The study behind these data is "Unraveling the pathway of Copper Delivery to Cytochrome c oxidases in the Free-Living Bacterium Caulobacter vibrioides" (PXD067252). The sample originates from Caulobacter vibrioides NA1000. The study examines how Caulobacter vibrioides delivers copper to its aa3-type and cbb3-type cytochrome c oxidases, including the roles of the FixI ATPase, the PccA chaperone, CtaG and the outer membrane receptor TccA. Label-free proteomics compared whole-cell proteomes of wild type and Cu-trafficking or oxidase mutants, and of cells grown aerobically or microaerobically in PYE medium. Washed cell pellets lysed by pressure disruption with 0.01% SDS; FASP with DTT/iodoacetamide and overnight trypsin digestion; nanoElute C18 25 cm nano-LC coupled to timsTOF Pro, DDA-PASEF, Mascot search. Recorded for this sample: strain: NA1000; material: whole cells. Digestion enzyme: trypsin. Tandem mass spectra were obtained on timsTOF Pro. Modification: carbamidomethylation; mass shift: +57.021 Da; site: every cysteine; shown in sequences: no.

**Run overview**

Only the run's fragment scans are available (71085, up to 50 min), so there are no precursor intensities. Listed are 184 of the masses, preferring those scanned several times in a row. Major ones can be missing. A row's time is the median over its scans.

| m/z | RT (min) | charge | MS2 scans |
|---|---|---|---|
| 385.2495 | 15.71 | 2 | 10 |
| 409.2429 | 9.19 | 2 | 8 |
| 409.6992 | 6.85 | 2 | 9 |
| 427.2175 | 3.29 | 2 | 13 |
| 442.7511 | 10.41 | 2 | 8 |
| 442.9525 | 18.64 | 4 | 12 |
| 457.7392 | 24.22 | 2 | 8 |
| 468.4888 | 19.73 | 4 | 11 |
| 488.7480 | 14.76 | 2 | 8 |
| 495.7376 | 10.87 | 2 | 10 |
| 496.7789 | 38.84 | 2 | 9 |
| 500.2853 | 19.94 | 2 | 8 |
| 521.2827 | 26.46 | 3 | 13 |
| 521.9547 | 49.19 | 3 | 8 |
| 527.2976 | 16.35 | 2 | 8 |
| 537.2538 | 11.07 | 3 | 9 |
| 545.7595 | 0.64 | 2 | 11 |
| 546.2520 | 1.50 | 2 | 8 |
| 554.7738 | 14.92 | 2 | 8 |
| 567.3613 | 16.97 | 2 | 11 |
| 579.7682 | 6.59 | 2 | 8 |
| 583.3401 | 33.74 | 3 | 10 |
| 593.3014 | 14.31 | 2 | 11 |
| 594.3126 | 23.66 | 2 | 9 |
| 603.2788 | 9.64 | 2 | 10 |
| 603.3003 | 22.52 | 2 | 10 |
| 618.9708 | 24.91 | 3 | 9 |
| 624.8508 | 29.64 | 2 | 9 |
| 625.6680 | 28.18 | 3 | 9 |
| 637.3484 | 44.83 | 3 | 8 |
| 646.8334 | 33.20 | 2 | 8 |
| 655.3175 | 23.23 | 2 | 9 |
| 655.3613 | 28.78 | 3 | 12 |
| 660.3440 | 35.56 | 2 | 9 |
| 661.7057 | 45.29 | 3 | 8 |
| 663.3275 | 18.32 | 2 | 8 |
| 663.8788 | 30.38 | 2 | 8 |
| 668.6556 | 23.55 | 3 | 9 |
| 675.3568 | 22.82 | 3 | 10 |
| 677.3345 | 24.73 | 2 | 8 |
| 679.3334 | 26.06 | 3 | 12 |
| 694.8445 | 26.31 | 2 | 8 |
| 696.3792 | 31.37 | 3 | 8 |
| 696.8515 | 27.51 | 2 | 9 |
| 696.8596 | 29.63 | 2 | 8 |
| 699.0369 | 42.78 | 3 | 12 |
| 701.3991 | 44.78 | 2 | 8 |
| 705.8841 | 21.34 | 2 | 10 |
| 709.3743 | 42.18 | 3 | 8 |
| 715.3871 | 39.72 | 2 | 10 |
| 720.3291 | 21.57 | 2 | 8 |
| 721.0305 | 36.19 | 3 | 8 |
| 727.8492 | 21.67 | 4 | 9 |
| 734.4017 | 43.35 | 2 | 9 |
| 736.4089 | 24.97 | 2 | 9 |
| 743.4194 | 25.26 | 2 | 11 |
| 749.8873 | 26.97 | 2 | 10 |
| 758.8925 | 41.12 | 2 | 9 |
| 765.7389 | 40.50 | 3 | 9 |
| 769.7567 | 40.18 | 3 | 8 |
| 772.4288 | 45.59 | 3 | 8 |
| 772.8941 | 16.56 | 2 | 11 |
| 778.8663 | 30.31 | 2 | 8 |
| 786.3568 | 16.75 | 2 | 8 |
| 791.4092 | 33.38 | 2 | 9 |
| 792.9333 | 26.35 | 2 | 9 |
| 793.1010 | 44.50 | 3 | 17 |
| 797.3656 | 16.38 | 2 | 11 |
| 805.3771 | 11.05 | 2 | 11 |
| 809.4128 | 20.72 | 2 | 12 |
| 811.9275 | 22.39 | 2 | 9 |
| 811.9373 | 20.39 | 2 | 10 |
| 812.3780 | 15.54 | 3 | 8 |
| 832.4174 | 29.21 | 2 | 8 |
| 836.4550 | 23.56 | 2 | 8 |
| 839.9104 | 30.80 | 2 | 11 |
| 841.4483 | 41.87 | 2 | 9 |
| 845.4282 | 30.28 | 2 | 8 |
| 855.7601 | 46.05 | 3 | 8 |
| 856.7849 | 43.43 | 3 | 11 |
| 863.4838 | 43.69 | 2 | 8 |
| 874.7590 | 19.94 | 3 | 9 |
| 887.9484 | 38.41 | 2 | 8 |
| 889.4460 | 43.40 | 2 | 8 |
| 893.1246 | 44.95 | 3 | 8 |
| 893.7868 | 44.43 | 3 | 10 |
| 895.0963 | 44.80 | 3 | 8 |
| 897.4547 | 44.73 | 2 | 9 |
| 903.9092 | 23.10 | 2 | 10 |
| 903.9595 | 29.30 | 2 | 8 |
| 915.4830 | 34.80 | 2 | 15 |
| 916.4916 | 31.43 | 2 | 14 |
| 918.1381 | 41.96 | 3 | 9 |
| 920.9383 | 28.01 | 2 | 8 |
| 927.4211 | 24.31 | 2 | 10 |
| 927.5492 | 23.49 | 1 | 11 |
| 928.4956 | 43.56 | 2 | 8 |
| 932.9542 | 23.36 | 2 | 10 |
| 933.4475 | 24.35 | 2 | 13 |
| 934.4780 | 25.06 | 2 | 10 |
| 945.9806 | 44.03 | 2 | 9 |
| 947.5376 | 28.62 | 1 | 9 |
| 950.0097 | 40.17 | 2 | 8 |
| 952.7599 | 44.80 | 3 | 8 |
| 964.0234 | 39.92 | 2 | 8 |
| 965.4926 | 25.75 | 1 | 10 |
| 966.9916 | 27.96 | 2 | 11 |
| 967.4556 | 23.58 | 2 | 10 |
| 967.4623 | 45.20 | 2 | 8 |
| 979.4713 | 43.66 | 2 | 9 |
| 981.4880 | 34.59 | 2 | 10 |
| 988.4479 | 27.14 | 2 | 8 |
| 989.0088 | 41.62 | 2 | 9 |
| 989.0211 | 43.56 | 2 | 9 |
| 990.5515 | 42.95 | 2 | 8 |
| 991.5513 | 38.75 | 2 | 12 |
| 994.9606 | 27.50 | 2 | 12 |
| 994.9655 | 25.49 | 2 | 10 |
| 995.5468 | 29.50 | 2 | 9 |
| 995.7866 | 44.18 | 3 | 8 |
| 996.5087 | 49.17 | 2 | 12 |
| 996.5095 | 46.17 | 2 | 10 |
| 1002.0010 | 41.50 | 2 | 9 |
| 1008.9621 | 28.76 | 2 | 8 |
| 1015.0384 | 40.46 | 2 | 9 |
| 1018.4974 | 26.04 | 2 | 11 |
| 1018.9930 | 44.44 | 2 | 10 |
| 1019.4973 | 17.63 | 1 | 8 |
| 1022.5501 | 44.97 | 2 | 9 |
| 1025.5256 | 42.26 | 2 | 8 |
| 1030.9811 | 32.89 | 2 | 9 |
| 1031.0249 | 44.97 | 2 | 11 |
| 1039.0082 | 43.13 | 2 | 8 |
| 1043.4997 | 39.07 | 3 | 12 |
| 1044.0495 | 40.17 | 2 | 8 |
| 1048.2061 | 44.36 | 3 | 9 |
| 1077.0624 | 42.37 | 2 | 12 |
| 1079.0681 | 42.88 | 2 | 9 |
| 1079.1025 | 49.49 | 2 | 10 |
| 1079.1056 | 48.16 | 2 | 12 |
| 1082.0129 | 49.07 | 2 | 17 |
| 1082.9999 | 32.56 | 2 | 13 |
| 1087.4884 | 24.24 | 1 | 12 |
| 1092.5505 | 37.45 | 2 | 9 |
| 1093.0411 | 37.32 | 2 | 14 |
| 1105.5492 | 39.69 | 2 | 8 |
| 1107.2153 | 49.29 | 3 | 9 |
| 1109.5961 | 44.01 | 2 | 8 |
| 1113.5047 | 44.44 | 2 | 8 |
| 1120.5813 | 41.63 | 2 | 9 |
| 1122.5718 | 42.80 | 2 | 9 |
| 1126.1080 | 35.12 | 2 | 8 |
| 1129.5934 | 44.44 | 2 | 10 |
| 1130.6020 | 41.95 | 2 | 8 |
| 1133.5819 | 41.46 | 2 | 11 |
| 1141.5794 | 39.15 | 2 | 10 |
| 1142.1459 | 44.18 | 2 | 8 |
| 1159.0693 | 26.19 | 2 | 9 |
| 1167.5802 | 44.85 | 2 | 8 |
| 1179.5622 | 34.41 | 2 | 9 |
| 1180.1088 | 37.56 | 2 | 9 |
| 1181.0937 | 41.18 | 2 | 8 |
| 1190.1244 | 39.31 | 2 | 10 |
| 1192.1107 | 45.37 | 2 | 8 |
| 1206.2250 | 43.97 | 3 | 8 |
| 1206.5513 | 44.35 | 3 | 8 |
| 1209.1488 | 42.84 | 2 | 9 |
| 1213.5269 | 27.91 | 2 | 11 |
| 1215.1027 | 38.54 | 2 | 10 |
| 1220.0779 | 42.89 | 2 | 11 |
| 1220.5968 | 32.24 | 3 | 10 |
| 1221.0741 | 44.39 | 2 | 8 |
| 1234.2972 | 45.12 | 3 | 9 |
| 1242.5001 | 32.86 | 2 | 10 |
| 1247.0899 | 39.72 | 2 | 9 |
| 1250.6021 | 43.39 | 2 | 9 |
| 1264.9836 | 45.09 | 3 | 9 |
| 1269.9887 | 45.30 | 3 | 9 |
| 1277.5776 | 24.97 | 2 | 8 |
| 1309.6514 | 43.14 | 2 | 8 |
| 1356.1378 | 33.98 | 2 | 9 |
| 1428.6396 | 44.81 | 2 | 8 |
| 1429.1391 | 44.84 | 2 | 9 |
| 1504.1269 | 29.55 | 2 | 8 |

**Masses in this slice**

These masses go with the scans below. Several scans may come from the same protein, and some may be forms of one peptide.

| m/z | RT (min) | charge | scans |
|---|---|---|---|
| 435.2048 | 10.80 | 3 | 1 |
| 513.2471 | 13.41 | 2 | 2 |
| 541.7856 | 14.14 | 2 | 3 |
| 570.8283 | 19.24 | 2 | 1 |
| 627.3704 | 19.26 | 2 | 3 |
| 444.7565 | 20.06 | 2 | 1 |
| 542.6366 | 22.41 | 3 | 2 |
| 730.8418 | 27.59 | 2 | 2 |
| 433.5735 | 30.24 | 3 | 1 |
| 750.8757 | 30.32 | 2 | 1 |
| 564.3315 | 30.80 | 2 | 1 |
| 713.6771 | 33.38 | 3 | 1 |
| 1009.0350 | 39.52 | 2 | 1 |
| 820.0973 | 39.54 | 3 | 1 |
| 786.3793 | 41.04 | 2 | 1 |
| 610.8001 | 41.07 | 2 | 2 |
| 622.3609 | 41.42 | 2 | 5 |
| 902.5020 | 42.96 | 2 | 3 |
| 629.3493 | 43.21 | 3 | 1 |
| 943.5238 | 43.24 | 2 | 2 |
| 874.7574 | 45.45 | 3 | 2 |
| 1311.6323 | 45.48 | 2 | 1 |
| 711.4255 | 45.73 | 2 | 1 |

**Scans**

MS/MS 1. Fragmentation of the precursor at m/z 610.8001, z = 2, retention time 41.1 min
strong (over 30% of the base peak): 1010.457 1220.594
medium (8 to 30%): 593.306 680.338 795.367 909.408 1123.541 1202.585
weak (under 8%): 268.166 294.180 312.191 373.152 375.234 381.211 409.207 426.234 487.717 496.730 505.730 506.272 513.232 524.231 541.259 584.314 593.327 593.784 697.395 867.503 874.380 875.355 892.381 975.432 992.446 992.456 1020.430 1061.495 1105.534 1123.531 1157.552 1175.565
Candidates, best first:
1) PLTNDSSMSLR (99%)
From: Outer membrane protein assembly factor BamA (bamA, A0A0H3C9L0)
Ions assigned: b3-H2O = 294.180, b3 = 312.191, y3 = 375.234, b4-NH3 = 409.207, b4 = 426.234, y9-H2O^2 = 496.730, y9^2 = 505.730, y4 = 506.272, b5-NH3 = 524.231, b5 = 541.259, y5 = 593.306, y6 = 680.338, y7 = 795.367, y8-NH3 = 892.381, y8 = 909.408, y9-H2O = 992.446, y9 = 1010.457, y10-H2O = 1105.534, y10 = 1123.541, parent = 1220.594

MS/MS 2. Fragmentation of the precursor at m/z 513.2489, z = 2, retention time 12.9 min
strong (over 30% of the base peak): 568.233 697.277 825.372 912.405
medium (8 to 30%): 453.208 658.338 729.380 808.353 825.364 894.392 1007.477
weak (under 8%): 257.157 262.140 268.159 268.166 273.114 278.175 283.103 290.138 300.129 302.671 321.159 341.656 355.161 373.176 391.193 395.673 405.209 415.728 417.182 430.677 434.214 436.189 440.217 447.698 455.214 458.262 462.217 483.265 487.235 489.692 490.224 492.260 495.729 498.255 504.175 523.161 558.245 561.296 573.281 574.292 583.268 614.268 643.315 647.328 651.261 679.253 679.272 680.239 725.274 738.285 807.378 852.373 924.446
Candidates, best first:
1) LSKEDYDR (99%)
From: Outer membrane protein assembly factor BamA (bamA, A0A0H3C9L0)
Ions assigned: b7-H2O^2 = 417.182, y7-H2O^2 = 447.698, y3 = 453.208, b4 = 458.262, y4 = 568.233, b5 = 573.281, y5-H2O = 679.272, y5 = 697.277, y6-NH3 = 808.353, y6 = 825.372, y7-H2O = 894.392, y7 = 912.405

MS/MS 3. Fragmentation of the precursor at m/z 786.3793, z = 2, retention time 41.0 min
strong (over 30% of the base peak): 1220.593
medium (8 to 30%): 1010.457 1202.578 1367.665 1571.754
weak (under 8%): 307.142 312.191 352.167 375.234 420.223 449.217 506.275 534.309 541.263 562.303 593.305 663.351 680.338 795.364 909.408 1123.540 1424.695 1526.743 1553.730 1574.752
Compared with scan 1, the neutral mass is about 351.16 Da heavier. The peaks in common include scan 1's y3, y4, y5, y6, y7, y8, y9 and y10. Moved by the same mass: scan 1's b3 to 663.351 (b6 here).
Candidates, best first:
1) FGFPLTNDSSMSLR (99%)
From: Outer membrane protein assembly factor BamA (bamA, A0A0H3C9L0)
Ions assigned: PLT internal = 312.191, b3 = 352.167, y3 = 375.234, b4 = 449.217, y4 = 506.275, a5 = 534.309, PLTND internal = 541.263, b5 = 562.303, y5 = 593.305, b6 = 663.351, y6 = 680.338, y7 = 795.364, y8 = 909.408, y9 = 1010.457, y10 = 1123.540, y11-H2O = 1202.578, y11 = 1220.593, y12 = 1367.665, y13 = 1424.695, parent = 1571.754

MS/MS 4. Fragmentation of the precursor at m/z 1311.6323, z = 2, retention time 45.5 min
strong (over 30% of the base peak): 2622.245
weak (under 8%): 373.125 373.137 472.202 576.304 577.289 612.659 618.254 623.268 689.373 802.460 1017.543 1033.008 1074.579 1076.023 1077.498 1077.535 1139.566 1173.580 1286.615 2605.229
Candidates, best first:
1) QDEVSVADSLCASGSVSQILCLQR (90%)
From: Outer membrane protein assembly factor BamA (bamA, A0A0H3C9L0)
Ions assigned: b3 = 373.137, b4 = 472.202, y5 = 689.373, y6 = 802.460, y8 = 1017.543, y20^2 = 1076.023, parent = 2622.245

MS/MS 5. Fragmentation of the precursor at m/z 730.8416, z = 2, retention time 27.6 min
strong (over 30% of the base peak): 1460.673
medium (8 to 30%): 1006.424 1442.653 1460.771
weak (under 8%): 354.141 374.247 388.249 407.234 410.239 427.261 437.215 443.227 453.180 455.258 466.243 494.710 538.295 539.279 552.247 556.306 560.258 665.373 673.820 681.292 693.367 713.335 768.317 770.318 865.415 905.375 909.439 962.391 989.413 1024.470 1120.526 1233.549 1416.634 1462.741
Candidates, best first:
1) GGLNLTHSEDFDR (99%)
From: NAD(FAD)-utilizing dehydrogenase (CCNA_00674, A0A0H3C4C5)
Ions assigned: HSE internal = 354.141, y3 = 437.215, b5 = 455.258, NLTH internal = 466.243, y8-H2O^2 = 494.710, b6-H2O = 538.295, b6-NH3 = 539.279, y4 = 552.247, b6 = 556.306, y9^2 = 560.258, a7 = 665.373, y11^2 = 673.820, y5 = 681.292, b7 = 693.367, y6 = 768.317, y7 = 905.375, b9 = 909.439, y8 = 1006.424, b10 = 1024.470, y10 = 1233.549, parent = 1460.673

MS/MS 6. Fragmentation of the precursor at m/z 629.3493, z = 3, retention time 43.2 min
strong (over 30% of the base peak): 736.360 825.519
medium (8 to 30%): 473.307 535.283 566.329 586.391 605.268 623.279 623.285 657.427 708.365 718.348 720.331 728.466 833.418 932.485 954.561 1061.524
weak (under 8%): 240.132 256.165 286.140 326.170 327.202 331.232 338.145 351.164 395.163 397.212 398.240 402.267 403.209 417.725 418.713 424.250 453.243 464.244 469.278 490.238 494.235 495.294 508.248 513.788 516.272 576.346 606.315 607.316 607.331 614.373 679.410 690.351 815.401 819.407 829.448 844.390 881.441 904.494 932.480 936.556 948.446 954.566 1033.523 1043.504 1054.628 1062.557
Candidates, best first:
1) EAHGLDLPVEPAALAAAIK (99%)
From: NAD(FAD)-utilizing dehydrogenase (CCNA_00674, A0A0H3C4C5)
Ions assigned: PAA internal = 240.132, AAL internal = 256.165, GLD internal = 286.140, DLP internal = 326.170, AALA internal = 327.202, y3 = 331.232, b3 = 338.145, b4 = 395.163, y4 = 402.267, y5 = 473.307, b5-H2O = 490.238, PAALAA internal = 495.294, b5 = 508.248, y6 = 586.391, b6-H2O = 605.268, b6 = 623.279, y7 = 657.427, a7 = 708.365, b7-H2O = 718.348, y8 = 728.466, b7 = 736.360, b8-H2O = 815.401, y9 = 825.519, b8 = 833.418, b9 = 932.485, y10-H2O = 936.556, y10 = 954.561, a10 = 1033.523, b10-H2O = 1043.504, b10 = 1061.524

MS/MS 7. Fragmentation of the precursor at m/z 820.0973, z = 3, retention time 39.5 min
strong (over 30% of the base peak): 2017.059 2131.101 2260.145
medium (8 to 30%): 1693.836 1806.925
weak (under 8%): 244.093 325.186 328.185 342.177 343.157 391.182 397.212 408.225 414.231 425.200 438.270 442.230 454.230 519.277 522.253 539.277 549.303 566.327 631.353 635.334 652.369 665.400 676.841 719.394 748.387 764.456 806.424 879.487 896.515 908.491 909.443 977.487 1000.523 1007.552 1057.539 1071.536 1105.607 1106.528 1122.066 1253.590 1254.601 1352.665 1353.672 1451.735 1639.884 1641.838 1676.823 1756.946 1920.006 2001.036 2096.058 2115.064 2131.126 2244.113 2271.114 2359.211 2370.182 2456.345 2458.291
Candidates, best first:
1) VVENPIINQVVFEGNSSLKEDK (99%)
From: Outer membrane protein assembly factor BamA (bamA, A0A0H3C9L0)
Ions assigned: EN internal = 244.093, NPI internal = 325.186, b3 = 328.185, NQV internal = 342.177, y3 = 391.182, a4 = 414.231, b4-NH3 = 425.200, NPII internal = 438.270, b4 = 442.230, ENPI internal = 454.230, y4 = 519.277, b5-NH3 = 522.253, b5 = 539.277, PIINQ internal = 566.327, b6-NH3 = 635.334, b6 = 652.369, PIINQV internal = 665.400, y12^2 = 676.841, y6 = 719.394, y7 = 806.424, b8 = 879.487, y9 = 977.487, y18-NH3^2 = 1000.523, b9 = 1007.552, y19-NH3^2 = 1057.539, y10 = 1106.528, y20-NH3^2 = 1122.066, y11 = 1253.590, y11+i = 1254.601, y12 = 1352.665, y12+i = 1353.672, y13 = 1451.735, y15-NH3 = 1676.823, y15 = 1693.836, y16 = 1806.925, y17 = 1920.006, y18 = 2017.059, y19 = 2131.101, y20 = 2260.145, y21 = 2359.211, parent = 2458.291

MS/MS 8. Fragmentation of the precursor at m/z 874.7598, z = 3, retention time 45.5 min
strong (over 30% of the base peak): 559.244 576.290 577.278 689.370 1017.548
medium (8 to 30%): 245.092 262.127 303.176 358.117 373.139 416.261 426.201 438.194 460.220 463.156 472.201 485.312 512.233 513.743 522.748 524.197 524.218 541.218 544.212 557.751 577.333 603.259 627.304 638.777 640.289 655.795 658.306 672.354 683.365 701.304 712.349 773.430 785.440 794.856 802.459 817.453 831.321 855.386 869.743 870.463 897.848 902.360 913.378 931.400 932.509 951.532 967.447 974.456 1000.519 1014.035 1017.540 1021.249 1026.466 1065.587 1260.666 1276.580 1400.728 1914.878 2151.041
The same neutral mass as scan 4, at another charge and at about the same time. Recurring here: that scan's b3, b4, y5, y6 and y8.
Candidates, best first:
1) QDEVSVADSLCASGSVSQILCLQR (85%)
2) something unlisted (15%)
From: Outer membrane protein assembly factor BamA (bamA, A0A0H3C9L0)
Ions assigned: y2 = 303.176, b3 = 373.139, y3 = 416.261, b4 = 472.201, b5-H2O = 541.218, b5 = 559.244, y4 = 576.290, b6-H2O = 640.289, b6 = 658.306, y5-NH3 = 672.354, y5 = 689.370, y6-NH3 = 785.440, y6 = 802.459, b9-H2O = 913.378, b9 = 931.400, y18-NH3^2 = 974.456, y8-NH3 = 1000.519, y8 = 1017.548, b10-H2O = 1026.466, y11 = 1260.666, y13-H2O = 1400.728, y20 = 2151.041

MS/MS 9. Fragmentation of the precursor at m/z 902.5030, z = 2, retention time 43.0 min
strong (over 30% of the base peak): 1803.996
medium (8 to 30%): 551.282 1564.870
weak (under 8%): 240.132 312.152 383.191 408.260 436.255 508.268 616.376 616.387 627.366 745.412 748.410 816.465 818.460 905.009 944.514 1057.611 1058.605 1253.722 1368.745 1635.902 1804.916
Candidates, best first:
1) APAPVDPVLQAEGVATLR (99%)
From: Tim44-like domain protein (CCNA_03857, A0A0H3CE89)
Ions assigned: b3 = 240.132, APVD internal = 383.191, a5 = 408.260, b5 = 436.255, b6 = 551.282, y6 = 616.376, y12^2 = 627.366, y7 = 745.412, y8 = 816.465, y16^2 = 818.460, y9 = 944.514, y10 = 1057.611, y12 = 1253.722, y13 = 1368.745, y15 = 1564.870, y16 = 1635.902, parent = 1803.996

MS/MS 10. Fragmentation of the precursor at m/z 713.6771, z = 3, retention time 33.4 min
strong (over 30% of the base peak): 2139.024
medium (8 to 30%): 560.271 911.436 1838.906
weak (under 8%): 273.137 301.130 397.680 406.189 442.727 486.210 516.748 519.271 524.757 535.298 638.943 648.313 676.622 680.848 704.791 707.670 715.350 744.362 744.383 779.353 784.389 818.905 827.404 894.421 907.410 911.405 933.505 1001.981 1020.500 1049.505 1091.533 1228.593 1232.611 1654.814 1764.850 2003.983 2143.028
Candidates, best first:
1) HYGQPATGVHAIQMELACR (99%)
From: N-formylglutamate deformylase (CCNA_01009, A0A0H3C694)
Ions assigned: a2 = 273.137, b2 = 301.130, b8-H2O^2 = 397.680, y3 = 406.189, b4 = 486.210, y4 = 519.271, b10^2 = 524.757, b11^2 = 560.271, y5 = 648.313, b13^2 = 680.848, parent-H2O^3 = 707.670, y6 = 779.353, y15-NH3^2 = 818.905, y15^2 = 827.404, b9-NH3 = 894.421, y7 = 907.410, b9 = 911.436, y8 = 1020.500, y9 = 1091.533, y10 = 1228.593, b12 = 1232.611, y16-NH3 = 1764.850, y17 = 1838.906, parent = 2139.024

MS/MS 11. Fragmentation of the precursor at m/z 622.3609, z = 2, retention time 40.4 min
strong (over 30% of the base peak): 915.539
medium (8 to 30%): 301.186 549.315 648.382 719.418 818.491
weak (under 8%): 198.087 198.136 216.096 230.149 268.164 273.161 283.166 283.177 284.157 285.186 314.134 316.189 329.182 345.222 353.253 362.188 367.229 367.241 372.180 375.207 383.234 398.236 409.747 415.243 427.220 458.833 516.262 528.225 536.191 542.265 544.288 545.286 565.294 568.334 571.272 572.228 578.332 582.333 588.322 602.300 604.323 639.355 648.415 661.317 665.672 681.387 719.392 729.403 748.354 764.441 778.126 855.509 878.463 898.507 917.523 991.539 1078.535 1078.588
Candidates, best first:
1) ASGLPVAVGFGIR (99%)
From: Tryptophan synthase alpha chain (trpA, B8H661)
Ions assigned: b3-H2O = 198.087, b3 = 216.096, GLP internal = 268.164, a4 = 301.186, b4 = 329.182, y3 = 345.222, y8^2 = 409.747, y5 = 549.315, b7-H2O = 578.332, y6 = 648.382, y7 = 719.418, y8 = 818.491, y9-NH3 = 898.507, y9 = 915.539

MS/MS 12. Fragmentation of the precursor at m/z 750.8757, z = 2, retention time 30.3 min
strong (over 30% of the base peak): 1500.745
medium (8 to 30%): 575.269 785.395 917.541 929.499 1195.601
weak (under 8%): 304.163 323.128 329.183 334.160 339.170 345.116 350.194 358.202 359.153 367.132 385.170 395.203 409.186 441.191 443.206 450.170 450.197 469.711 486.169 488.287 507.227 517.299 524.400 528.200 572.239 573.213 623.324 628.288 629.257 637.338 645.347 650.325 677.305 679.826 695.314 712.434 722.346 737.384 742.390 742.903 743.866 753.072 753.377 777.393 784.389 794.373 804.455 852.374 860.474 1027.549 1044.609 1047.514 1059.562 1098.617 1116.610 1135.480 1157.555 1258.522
Candidates, best first:
1) AAYHEAGLLGEVDR (90%)
From: tRNA-dihydrouridine(20/20a) synthase (dusA, A0A0H3C7X0)
Ions assigned: b4 = 443.206, b5 = 572.239, y5 = 575.269, y12^2 = 679.826, y9 = 929.499, y11 = 1195.601

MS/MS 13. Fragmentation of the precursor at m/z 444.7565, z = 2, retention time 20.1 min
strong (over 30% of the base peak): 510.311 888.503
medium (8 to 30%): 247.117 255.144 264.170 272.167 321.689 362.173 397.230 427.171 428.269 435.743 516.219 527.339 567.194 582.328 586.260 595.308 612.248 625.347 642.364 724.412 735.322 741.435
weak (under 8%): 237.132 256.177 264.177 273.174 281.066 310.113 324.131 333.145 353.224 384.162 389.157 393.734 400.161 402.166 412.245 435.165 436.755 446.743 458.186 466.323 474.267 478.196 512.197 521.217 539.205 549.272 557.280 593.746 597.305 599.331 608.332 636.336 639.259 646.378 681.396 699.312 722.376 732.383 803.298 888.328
Candidates, best first:
1) FVDVRPR (98%)
From: Outer membrane protein assembly factor BamA (bamA, A0A0H3C9L0)
Ions assigned: y2-NH3 = 255.144, y4^2 = 264.177, y2 = 272.167, y5^2 = 321.689, b3 = 362.173, y3 = 428.269, parent-H2O^2 = 435.743, y4-NH3 = 510.311, y4 = 527.339, b5-H2O = 599.331, y5-NH3 = 625.347, y5 = 642.364, y6-NH3 = 724.412, y6 = 741.435, parent = 888.503

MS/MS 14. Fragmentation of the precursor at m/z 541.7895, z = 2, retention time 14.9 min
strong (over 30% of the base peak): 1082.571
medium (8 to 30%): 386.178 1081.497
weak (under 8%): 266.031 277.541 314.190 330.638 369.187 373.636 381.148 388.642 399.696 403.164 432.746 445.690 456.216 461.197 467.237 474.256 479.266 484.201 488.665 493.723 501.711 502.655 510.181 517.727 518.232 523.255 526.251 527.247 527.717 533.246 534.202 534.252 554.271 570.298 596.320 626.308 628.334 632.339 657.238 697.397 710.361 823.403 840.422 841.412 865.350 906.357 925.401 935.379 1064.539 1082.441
Candidates, best first:
1) RNDPINPTR (90%)
From: Outer membrane protein assembly factor BamA (bamA, A0A0H3C9L0)
Ions assigned: b3 = 386.178, b5 = 596.320, y6 = 697.397, b6 = 710.361, parent = 1082.571

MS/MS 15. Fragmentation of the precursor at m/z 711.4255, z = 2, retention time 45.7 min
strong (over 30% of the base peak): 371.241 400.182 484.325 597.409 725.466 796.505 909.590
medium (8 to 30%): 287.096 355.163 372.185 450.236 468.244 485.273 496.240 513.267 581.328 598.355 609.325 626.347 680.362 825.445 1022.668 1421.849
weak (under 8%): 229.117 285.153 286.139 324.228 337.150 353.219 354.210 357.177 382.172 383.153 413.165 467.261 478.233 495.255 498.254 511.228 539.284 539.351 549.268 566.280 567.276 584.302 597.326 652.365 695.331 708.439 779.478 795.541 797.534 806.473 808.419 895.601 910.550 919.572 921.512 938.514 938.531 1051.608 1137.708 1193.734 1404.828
Candidates, best first:
1) LDGNLLAQILPVR (99%)
From: Outer membrane protein assembly factor BamA (bamA, A0A0H3C9L0)
Ions assigned: b2 = 229.117, GNL internal = 285.153, b3 = 286.139, DGN internal = 287.096, ILP internal = 324.228, y3-NH3 = 354.210, y3 = 371.241, a4 = 372.185, b4-H2O = 382.172, b4-NH3 = 383.153, b4 = 400.182, y4 = 484.325, a5 = 485.273, b5-H2O = 495.255, b5-NH3 = 496.240, b5 = 513.267, y5 = 597.409, a6 = 598.355, b6-NH3 = 609.325, b6 = 626.347, b7-NH3 = 680.362, y6-NH3 = 708.439, y6 = 725.466, y7-NH3 = 779.478, y7 = 796.505, b8-NH3 = 808.419, b8 = 825.445, y8 = 909.590, b9-NH3 = 921.512, b9 = 938.531, y9 = 1022.668, b10 = 1051.608, y11 = 1193.734, parent = 1421.849

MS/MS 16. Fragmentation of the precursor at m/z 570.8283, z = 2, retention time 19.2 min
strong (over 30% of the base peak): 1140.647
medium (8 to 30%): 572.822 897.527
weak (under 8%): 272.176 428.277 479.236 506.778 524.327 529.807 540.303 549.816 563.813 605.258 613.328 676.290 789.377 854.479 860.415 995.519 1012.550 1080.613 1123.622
Candidates, best first:
1) KDEVQIRPR (85%)
2) something unlisted (15%)
From: Outer membrane protein assembly factor BamA (bamA, A0A0H3C9L0)
Ions assigned: y2 = 272.176, y3 = 428.277, y8^2 = 506.778, y4-NH3 = 524.327, y7 = 897.527, y8-NH3 = 995.519, y8 = 1012.550, parent = 1140.647

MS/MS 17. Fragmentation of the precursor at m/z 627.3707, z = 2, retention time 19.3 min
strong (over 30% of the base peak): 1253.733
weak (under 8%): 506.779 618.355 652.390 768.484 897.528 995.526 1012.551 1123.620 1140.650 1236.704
Against scan 16, this peptide measures about 113.08 Da heavier. Shared peaks include scan 16's y7, y8 and y8^2.
Candidates, best first:
1) LKDEVQIRPR (90%)
From: Outer membrane protein assembly factor BamA (bamA, A0A0H3C9L0)
Ions assigned: y8^2 = 506.779, y5-NH3 = 652.390, y6 = 768.484, y7 = 897.528, y8-NH3 = 995.526, y8 = 1012.551, y9-NH3 = 1123.620, y9 = 1140.650, parent = 1253.733

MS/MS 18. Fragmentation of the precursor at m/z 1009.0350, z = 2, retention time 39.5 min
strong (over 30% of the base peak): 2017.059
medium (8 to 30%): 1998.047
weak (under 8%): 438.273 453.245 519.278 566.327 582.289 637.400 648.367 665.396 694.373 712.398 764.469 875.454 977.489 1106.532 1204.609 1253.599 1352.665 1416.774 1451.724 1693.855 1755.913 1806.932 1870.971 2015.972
Compared with scan 7, this peptide measures about 441.21 Da lighter. Shared peaks include that scan's y4, y9, y10, y11, y12, y13, y15 and y16. Moved by the same mass: that scan's b8 to 438.273 (b4 here), b9 to 566.327 (b5 here).
Candidates, best first:
1) PIINQVVFEGNSSLKEDK (99%)
From: Outer membrane protein assembly factor BamA (bamA, A0A0H3C9L0)
Ions assigned: b4 = 438.273, y4 = 519.278, b5 = 566.327, a6 = 637.400, b6-NH3 = 648.367, b6 = 665.396, b7 = 764.469, y9 = 977.489, y10 = 1106.532, y11 = 1253.599, y12 = 1352.665, y13 = 1451.724, y15 = 1693.855, b16 = 1755.913, y16 = 1806.932, b17 = 1870.971, parent = 2017.059

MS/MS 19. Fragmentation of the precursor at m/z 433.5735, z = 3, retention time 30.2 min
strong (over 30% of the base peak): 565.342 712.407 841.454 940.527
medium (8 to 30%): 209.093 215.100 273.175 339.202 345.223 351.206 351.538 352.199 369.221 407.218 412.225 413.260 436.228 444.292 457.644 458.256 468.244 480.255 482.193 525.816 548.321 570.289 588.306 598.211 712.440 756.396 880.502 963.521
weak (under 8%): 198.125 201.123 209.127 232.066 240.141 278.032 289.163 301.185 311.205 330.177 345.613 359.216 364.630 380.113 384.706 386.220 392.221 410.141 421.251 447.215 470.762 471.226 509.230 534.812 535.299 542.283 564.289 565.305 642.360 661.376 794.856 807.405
Candidates, best first:
1) TEKVEFLT(-h2o)PPR (90%)
From: Tim44-like domain protein (CCNA_03857, A0A0H3CE89)
Ions assigned: y3-NH3 = 352.199, y3 = 369.221, y7-H2O^2 = 412.225, b4 = 458.256, y8^2 = 470.762, y9-H2O^2 = 525.816, y9^2 = 534.812, y5-NH3 = 548.321, y5 = 565.342, y6 = 712.407, y7 = 841.454, y8 = 940.527

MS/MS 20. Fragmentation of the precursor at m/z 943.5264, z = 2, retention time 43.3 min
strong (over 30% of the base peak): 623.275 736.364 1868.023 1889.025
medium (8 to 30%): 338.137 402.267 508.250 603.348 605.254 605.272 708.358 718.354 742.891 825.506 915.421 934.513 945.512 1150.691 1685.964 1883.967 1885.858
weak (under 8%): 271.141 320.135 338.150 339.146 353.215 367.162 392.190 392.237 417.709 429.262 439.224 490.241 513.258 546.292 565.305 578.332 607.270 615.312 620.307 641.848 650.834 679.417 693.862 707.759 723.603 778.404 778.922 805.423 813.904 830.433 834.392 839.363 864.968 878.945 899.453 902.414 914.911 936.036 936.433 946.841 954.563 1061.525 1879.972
Same neutral mass as scan 6, at another charge and at about the same time. The peaks in common include scan 6's b3, b5, b6, b7, b10, y4, y9 and y10.
Candidates, best first:
1) EAHGLDLPVEPAALAAAIK (99%)
From: NAD(FAD)-utilizing dehydrogenase (CCNA_00674, A0A0H3C4C5)
Ions assigned: b3-H2O = 320.135, b3 = 338.150, y4 = 402.267, b5-H2O = 490.241, b5 = 508.250, b6-H2O = 605.272, b12^2 = 615.312, b6 = 623.275, b13^2 = 650.834, b7-H2O = 718.354, b7 = 736.364, b15^2 = 742.891, b16^2 = 778.404, y9 = 825.506, parent-H2O^2 = 934.513, y10 = 954.563, b10 = 1061.525, y12 = 1150.691, y17 = 1685.964

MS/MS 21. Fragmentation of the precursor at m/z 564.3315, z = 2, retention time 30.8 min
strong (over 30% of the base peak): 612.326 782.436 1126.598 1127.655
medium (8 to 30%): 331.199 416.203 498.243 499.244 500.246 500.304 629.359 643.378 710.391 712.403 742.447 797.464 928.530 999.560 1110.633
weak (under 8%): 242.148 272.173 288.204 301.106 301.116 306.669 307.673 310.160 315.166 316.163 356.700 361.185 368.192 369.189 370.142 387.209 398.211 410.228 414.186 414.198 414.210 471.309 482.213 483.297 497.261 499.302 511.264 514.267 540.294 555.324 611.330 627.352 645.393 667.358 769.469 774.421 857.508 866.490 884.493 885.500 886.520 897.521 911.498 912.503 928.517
Candidates, best first:
1) KAWLQGLSPK (99%)
From: tRNA-dihydrouridine(20/20a) synthase (dusA, A0A0H3C7X0)
Ions assigned: y5-H2O^2 = 242.148, y6-NH3^2 = 306.669, y3 = 331.199, b3-NH3 = 369.189, a4 = 471.309, y5-H2O = 483.297, b4 = 499.302, parent-H2O^2 = 555.324, y6-NH3 = 612.326, b5 = 627.352, y6 = 629.359, b6-NH3 = 667.358, y7 = 742.447, a7 = 769.469, b7 = 797.464, b8-H2O = 866.490, b8 = 884.493, y8-NH3 = 911.498, y8 = 928.530, y9 = 999.560, parent = 1127.655

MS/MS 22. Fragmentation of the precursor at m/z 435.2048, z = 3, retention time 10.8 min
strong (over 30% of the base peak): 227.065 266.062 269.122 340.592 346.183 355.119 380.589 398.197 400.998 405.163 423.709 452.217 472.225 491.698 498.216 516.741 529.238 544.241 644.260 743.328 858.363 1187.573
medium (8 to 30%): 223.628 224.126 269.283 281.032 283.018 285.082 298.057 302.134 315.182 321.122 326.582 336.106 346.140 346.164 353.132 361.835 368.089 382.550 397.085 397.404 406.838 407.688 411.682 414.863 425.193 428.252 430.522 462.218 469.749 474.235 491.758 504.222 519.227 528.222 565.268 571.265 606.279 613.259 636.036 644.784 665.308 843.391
Candidates, best first:
1) DERGEGVDDRR (98%)
From: Tim44-like domain protein (CCNA_03857, A0A0H3CE89)
Ions assigned: y3^2 = 223.628, b2-H2O = 227.065, y7^2 = 423.709, y8^2 = 452.217, y4-NH3 = 544.241, b6 = 644.260, b7 = 743.328, b8 = 858.363

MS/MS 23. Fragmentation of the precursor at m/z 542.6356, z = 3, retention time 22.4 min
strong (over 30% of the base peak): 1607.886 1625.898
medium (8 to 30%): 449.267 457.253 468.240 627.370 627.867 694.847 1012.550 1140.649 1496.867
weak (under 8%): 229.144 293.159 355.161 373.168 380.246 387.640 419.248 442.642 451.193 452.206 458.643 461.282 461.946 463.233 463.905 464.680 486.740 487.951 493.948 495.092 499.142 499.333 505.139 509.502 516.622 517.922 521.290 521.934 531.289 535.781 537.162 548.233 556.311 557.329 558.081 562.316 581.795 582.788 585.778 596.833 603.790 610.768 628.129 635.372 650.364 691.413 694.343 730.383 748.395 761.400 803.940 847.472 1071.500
Candidates, best first:
1) EDKLKDEVQIRPR (99%)
From: Outer membrane protein assembly factor BamA (bamA, A0A0H3C9L0)
Ions assigned: b3-H2O = 355.161, b3 = 373.168, y7^2 = 449.267, y11^3 = 461.282, b4-H2O = 468.240, y9-NH3^2 = 562.316, y10^2 = 627.370, y10^2+i = 627.867, y11^2 = 691.413, y8 = 1012.550, y9 = 1140.649, y12 = 1496.867, parent = 1625.898

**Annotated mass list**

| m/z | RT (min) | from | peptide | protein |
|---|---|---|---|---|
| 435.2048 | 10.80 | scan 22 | DERGEGVDDRR | Tim44-like domain protein (A0A0H3CE89) |
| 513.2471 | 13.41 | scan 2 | LSKEDYDR | bamA |
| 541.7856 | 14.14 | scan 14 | RNDPINPTR | bamA |
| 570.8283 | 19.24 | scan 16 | KDEVQIRPR | bamA |
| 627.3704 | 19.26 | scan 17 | LKDEVQIRPR | bamA |
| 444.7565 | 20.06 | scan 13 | FVDVRPR | bamA |
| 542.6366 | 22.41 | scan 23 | EDKLKDEVQIRPR | bamA |
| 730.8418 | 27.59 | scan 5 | GGLNLTHSEDFDR | NAD(FAD)-utilizing dehydrogenase (A0A0H3C4C5) |
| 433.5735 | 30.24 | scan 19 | TEKVEFLT(-h2o)PPR | Tim44-like domain protein (A0A0H3CE89) |
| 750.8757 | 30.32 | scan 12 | AAYHEAGLLGEVDR | dusA |
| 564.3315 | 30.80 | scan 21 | KAWLQGLSPK | dusA |
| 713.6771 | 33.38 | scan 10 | HYGQPATGVHAIQMELACR | N-formylglutamate deformylase (A0A0H3C694) |
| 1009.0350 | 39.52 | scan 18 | PIINQVVFEGNSSLKEDK | bamA |
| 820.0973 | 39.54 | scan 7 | VVENPIINQVVFEGNSSLKEDK | bamA |
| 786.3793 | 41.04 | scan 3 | FGFPLTNDSSMSLR | bamA |
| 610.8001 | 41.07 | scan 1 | PLTNDSSMSLR | bamA |
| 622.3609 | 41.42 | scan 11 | ASGLPVAVGFGIR | trpA |
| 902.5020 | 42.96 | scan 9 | APAPVDPVLQAEGVATLR | Tim44-like domain protein (A0A0H3CE89) |
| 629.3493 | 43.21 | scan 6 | EAHGLDLPVEPAALAAAIK | NAD(FAD)-utilizing dehydrogenase (A0A0H3C4C5) |
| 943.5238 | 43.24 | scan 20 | EAHGLDLPVEPAALAAAIK | NAD(FAD)-utilizing dehydrogenase (A0A0H3C4C5) |
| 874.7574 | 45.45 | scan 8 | QDEVSVADSLCASGSVSQILCLQR | bamA |
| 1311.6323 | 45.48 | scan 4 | QDEVSVADSLCASGSVSQILCLQR | bamA |
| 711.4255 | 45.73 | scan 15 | LDGNLLAQILPVR | bamA |

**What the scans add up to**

- Scans 1, 2, 3, 4, 7, 8, 13, 14, 15, 16, 17, 18 and 23: 12 peptides of Outer membrane protein assembly factor BamA (bamA, A0A0H3C9L0). These scans cover residues 106-137, 295-307, 335-341, 528-541, 546-569, 586-594 and 767-774 of its 787 residues.
- Scans 5, 6 and 20: 2 peptides of NAD(FAD)-utilizing dehydrogenase (CCNA_00674, A0A0H3C4C5). These scans cover residues 63-75 and 322-340 of its 415 residues.
- Scans 9, 19 and 22: 3 peptides of Tim44-like domain protein (CCNA_03857, A0A0H3CE89). These scans cover residues 47-64, 123-133 and 162-172 of its 200 residues.
- Scans 12 and 21: 2 peptides of tRNA-dihydrouridine(20/20a) synthase (dusA, A0A0H3C7X0). These scans cover residues 173-182 and 235-248 of its 341 residues.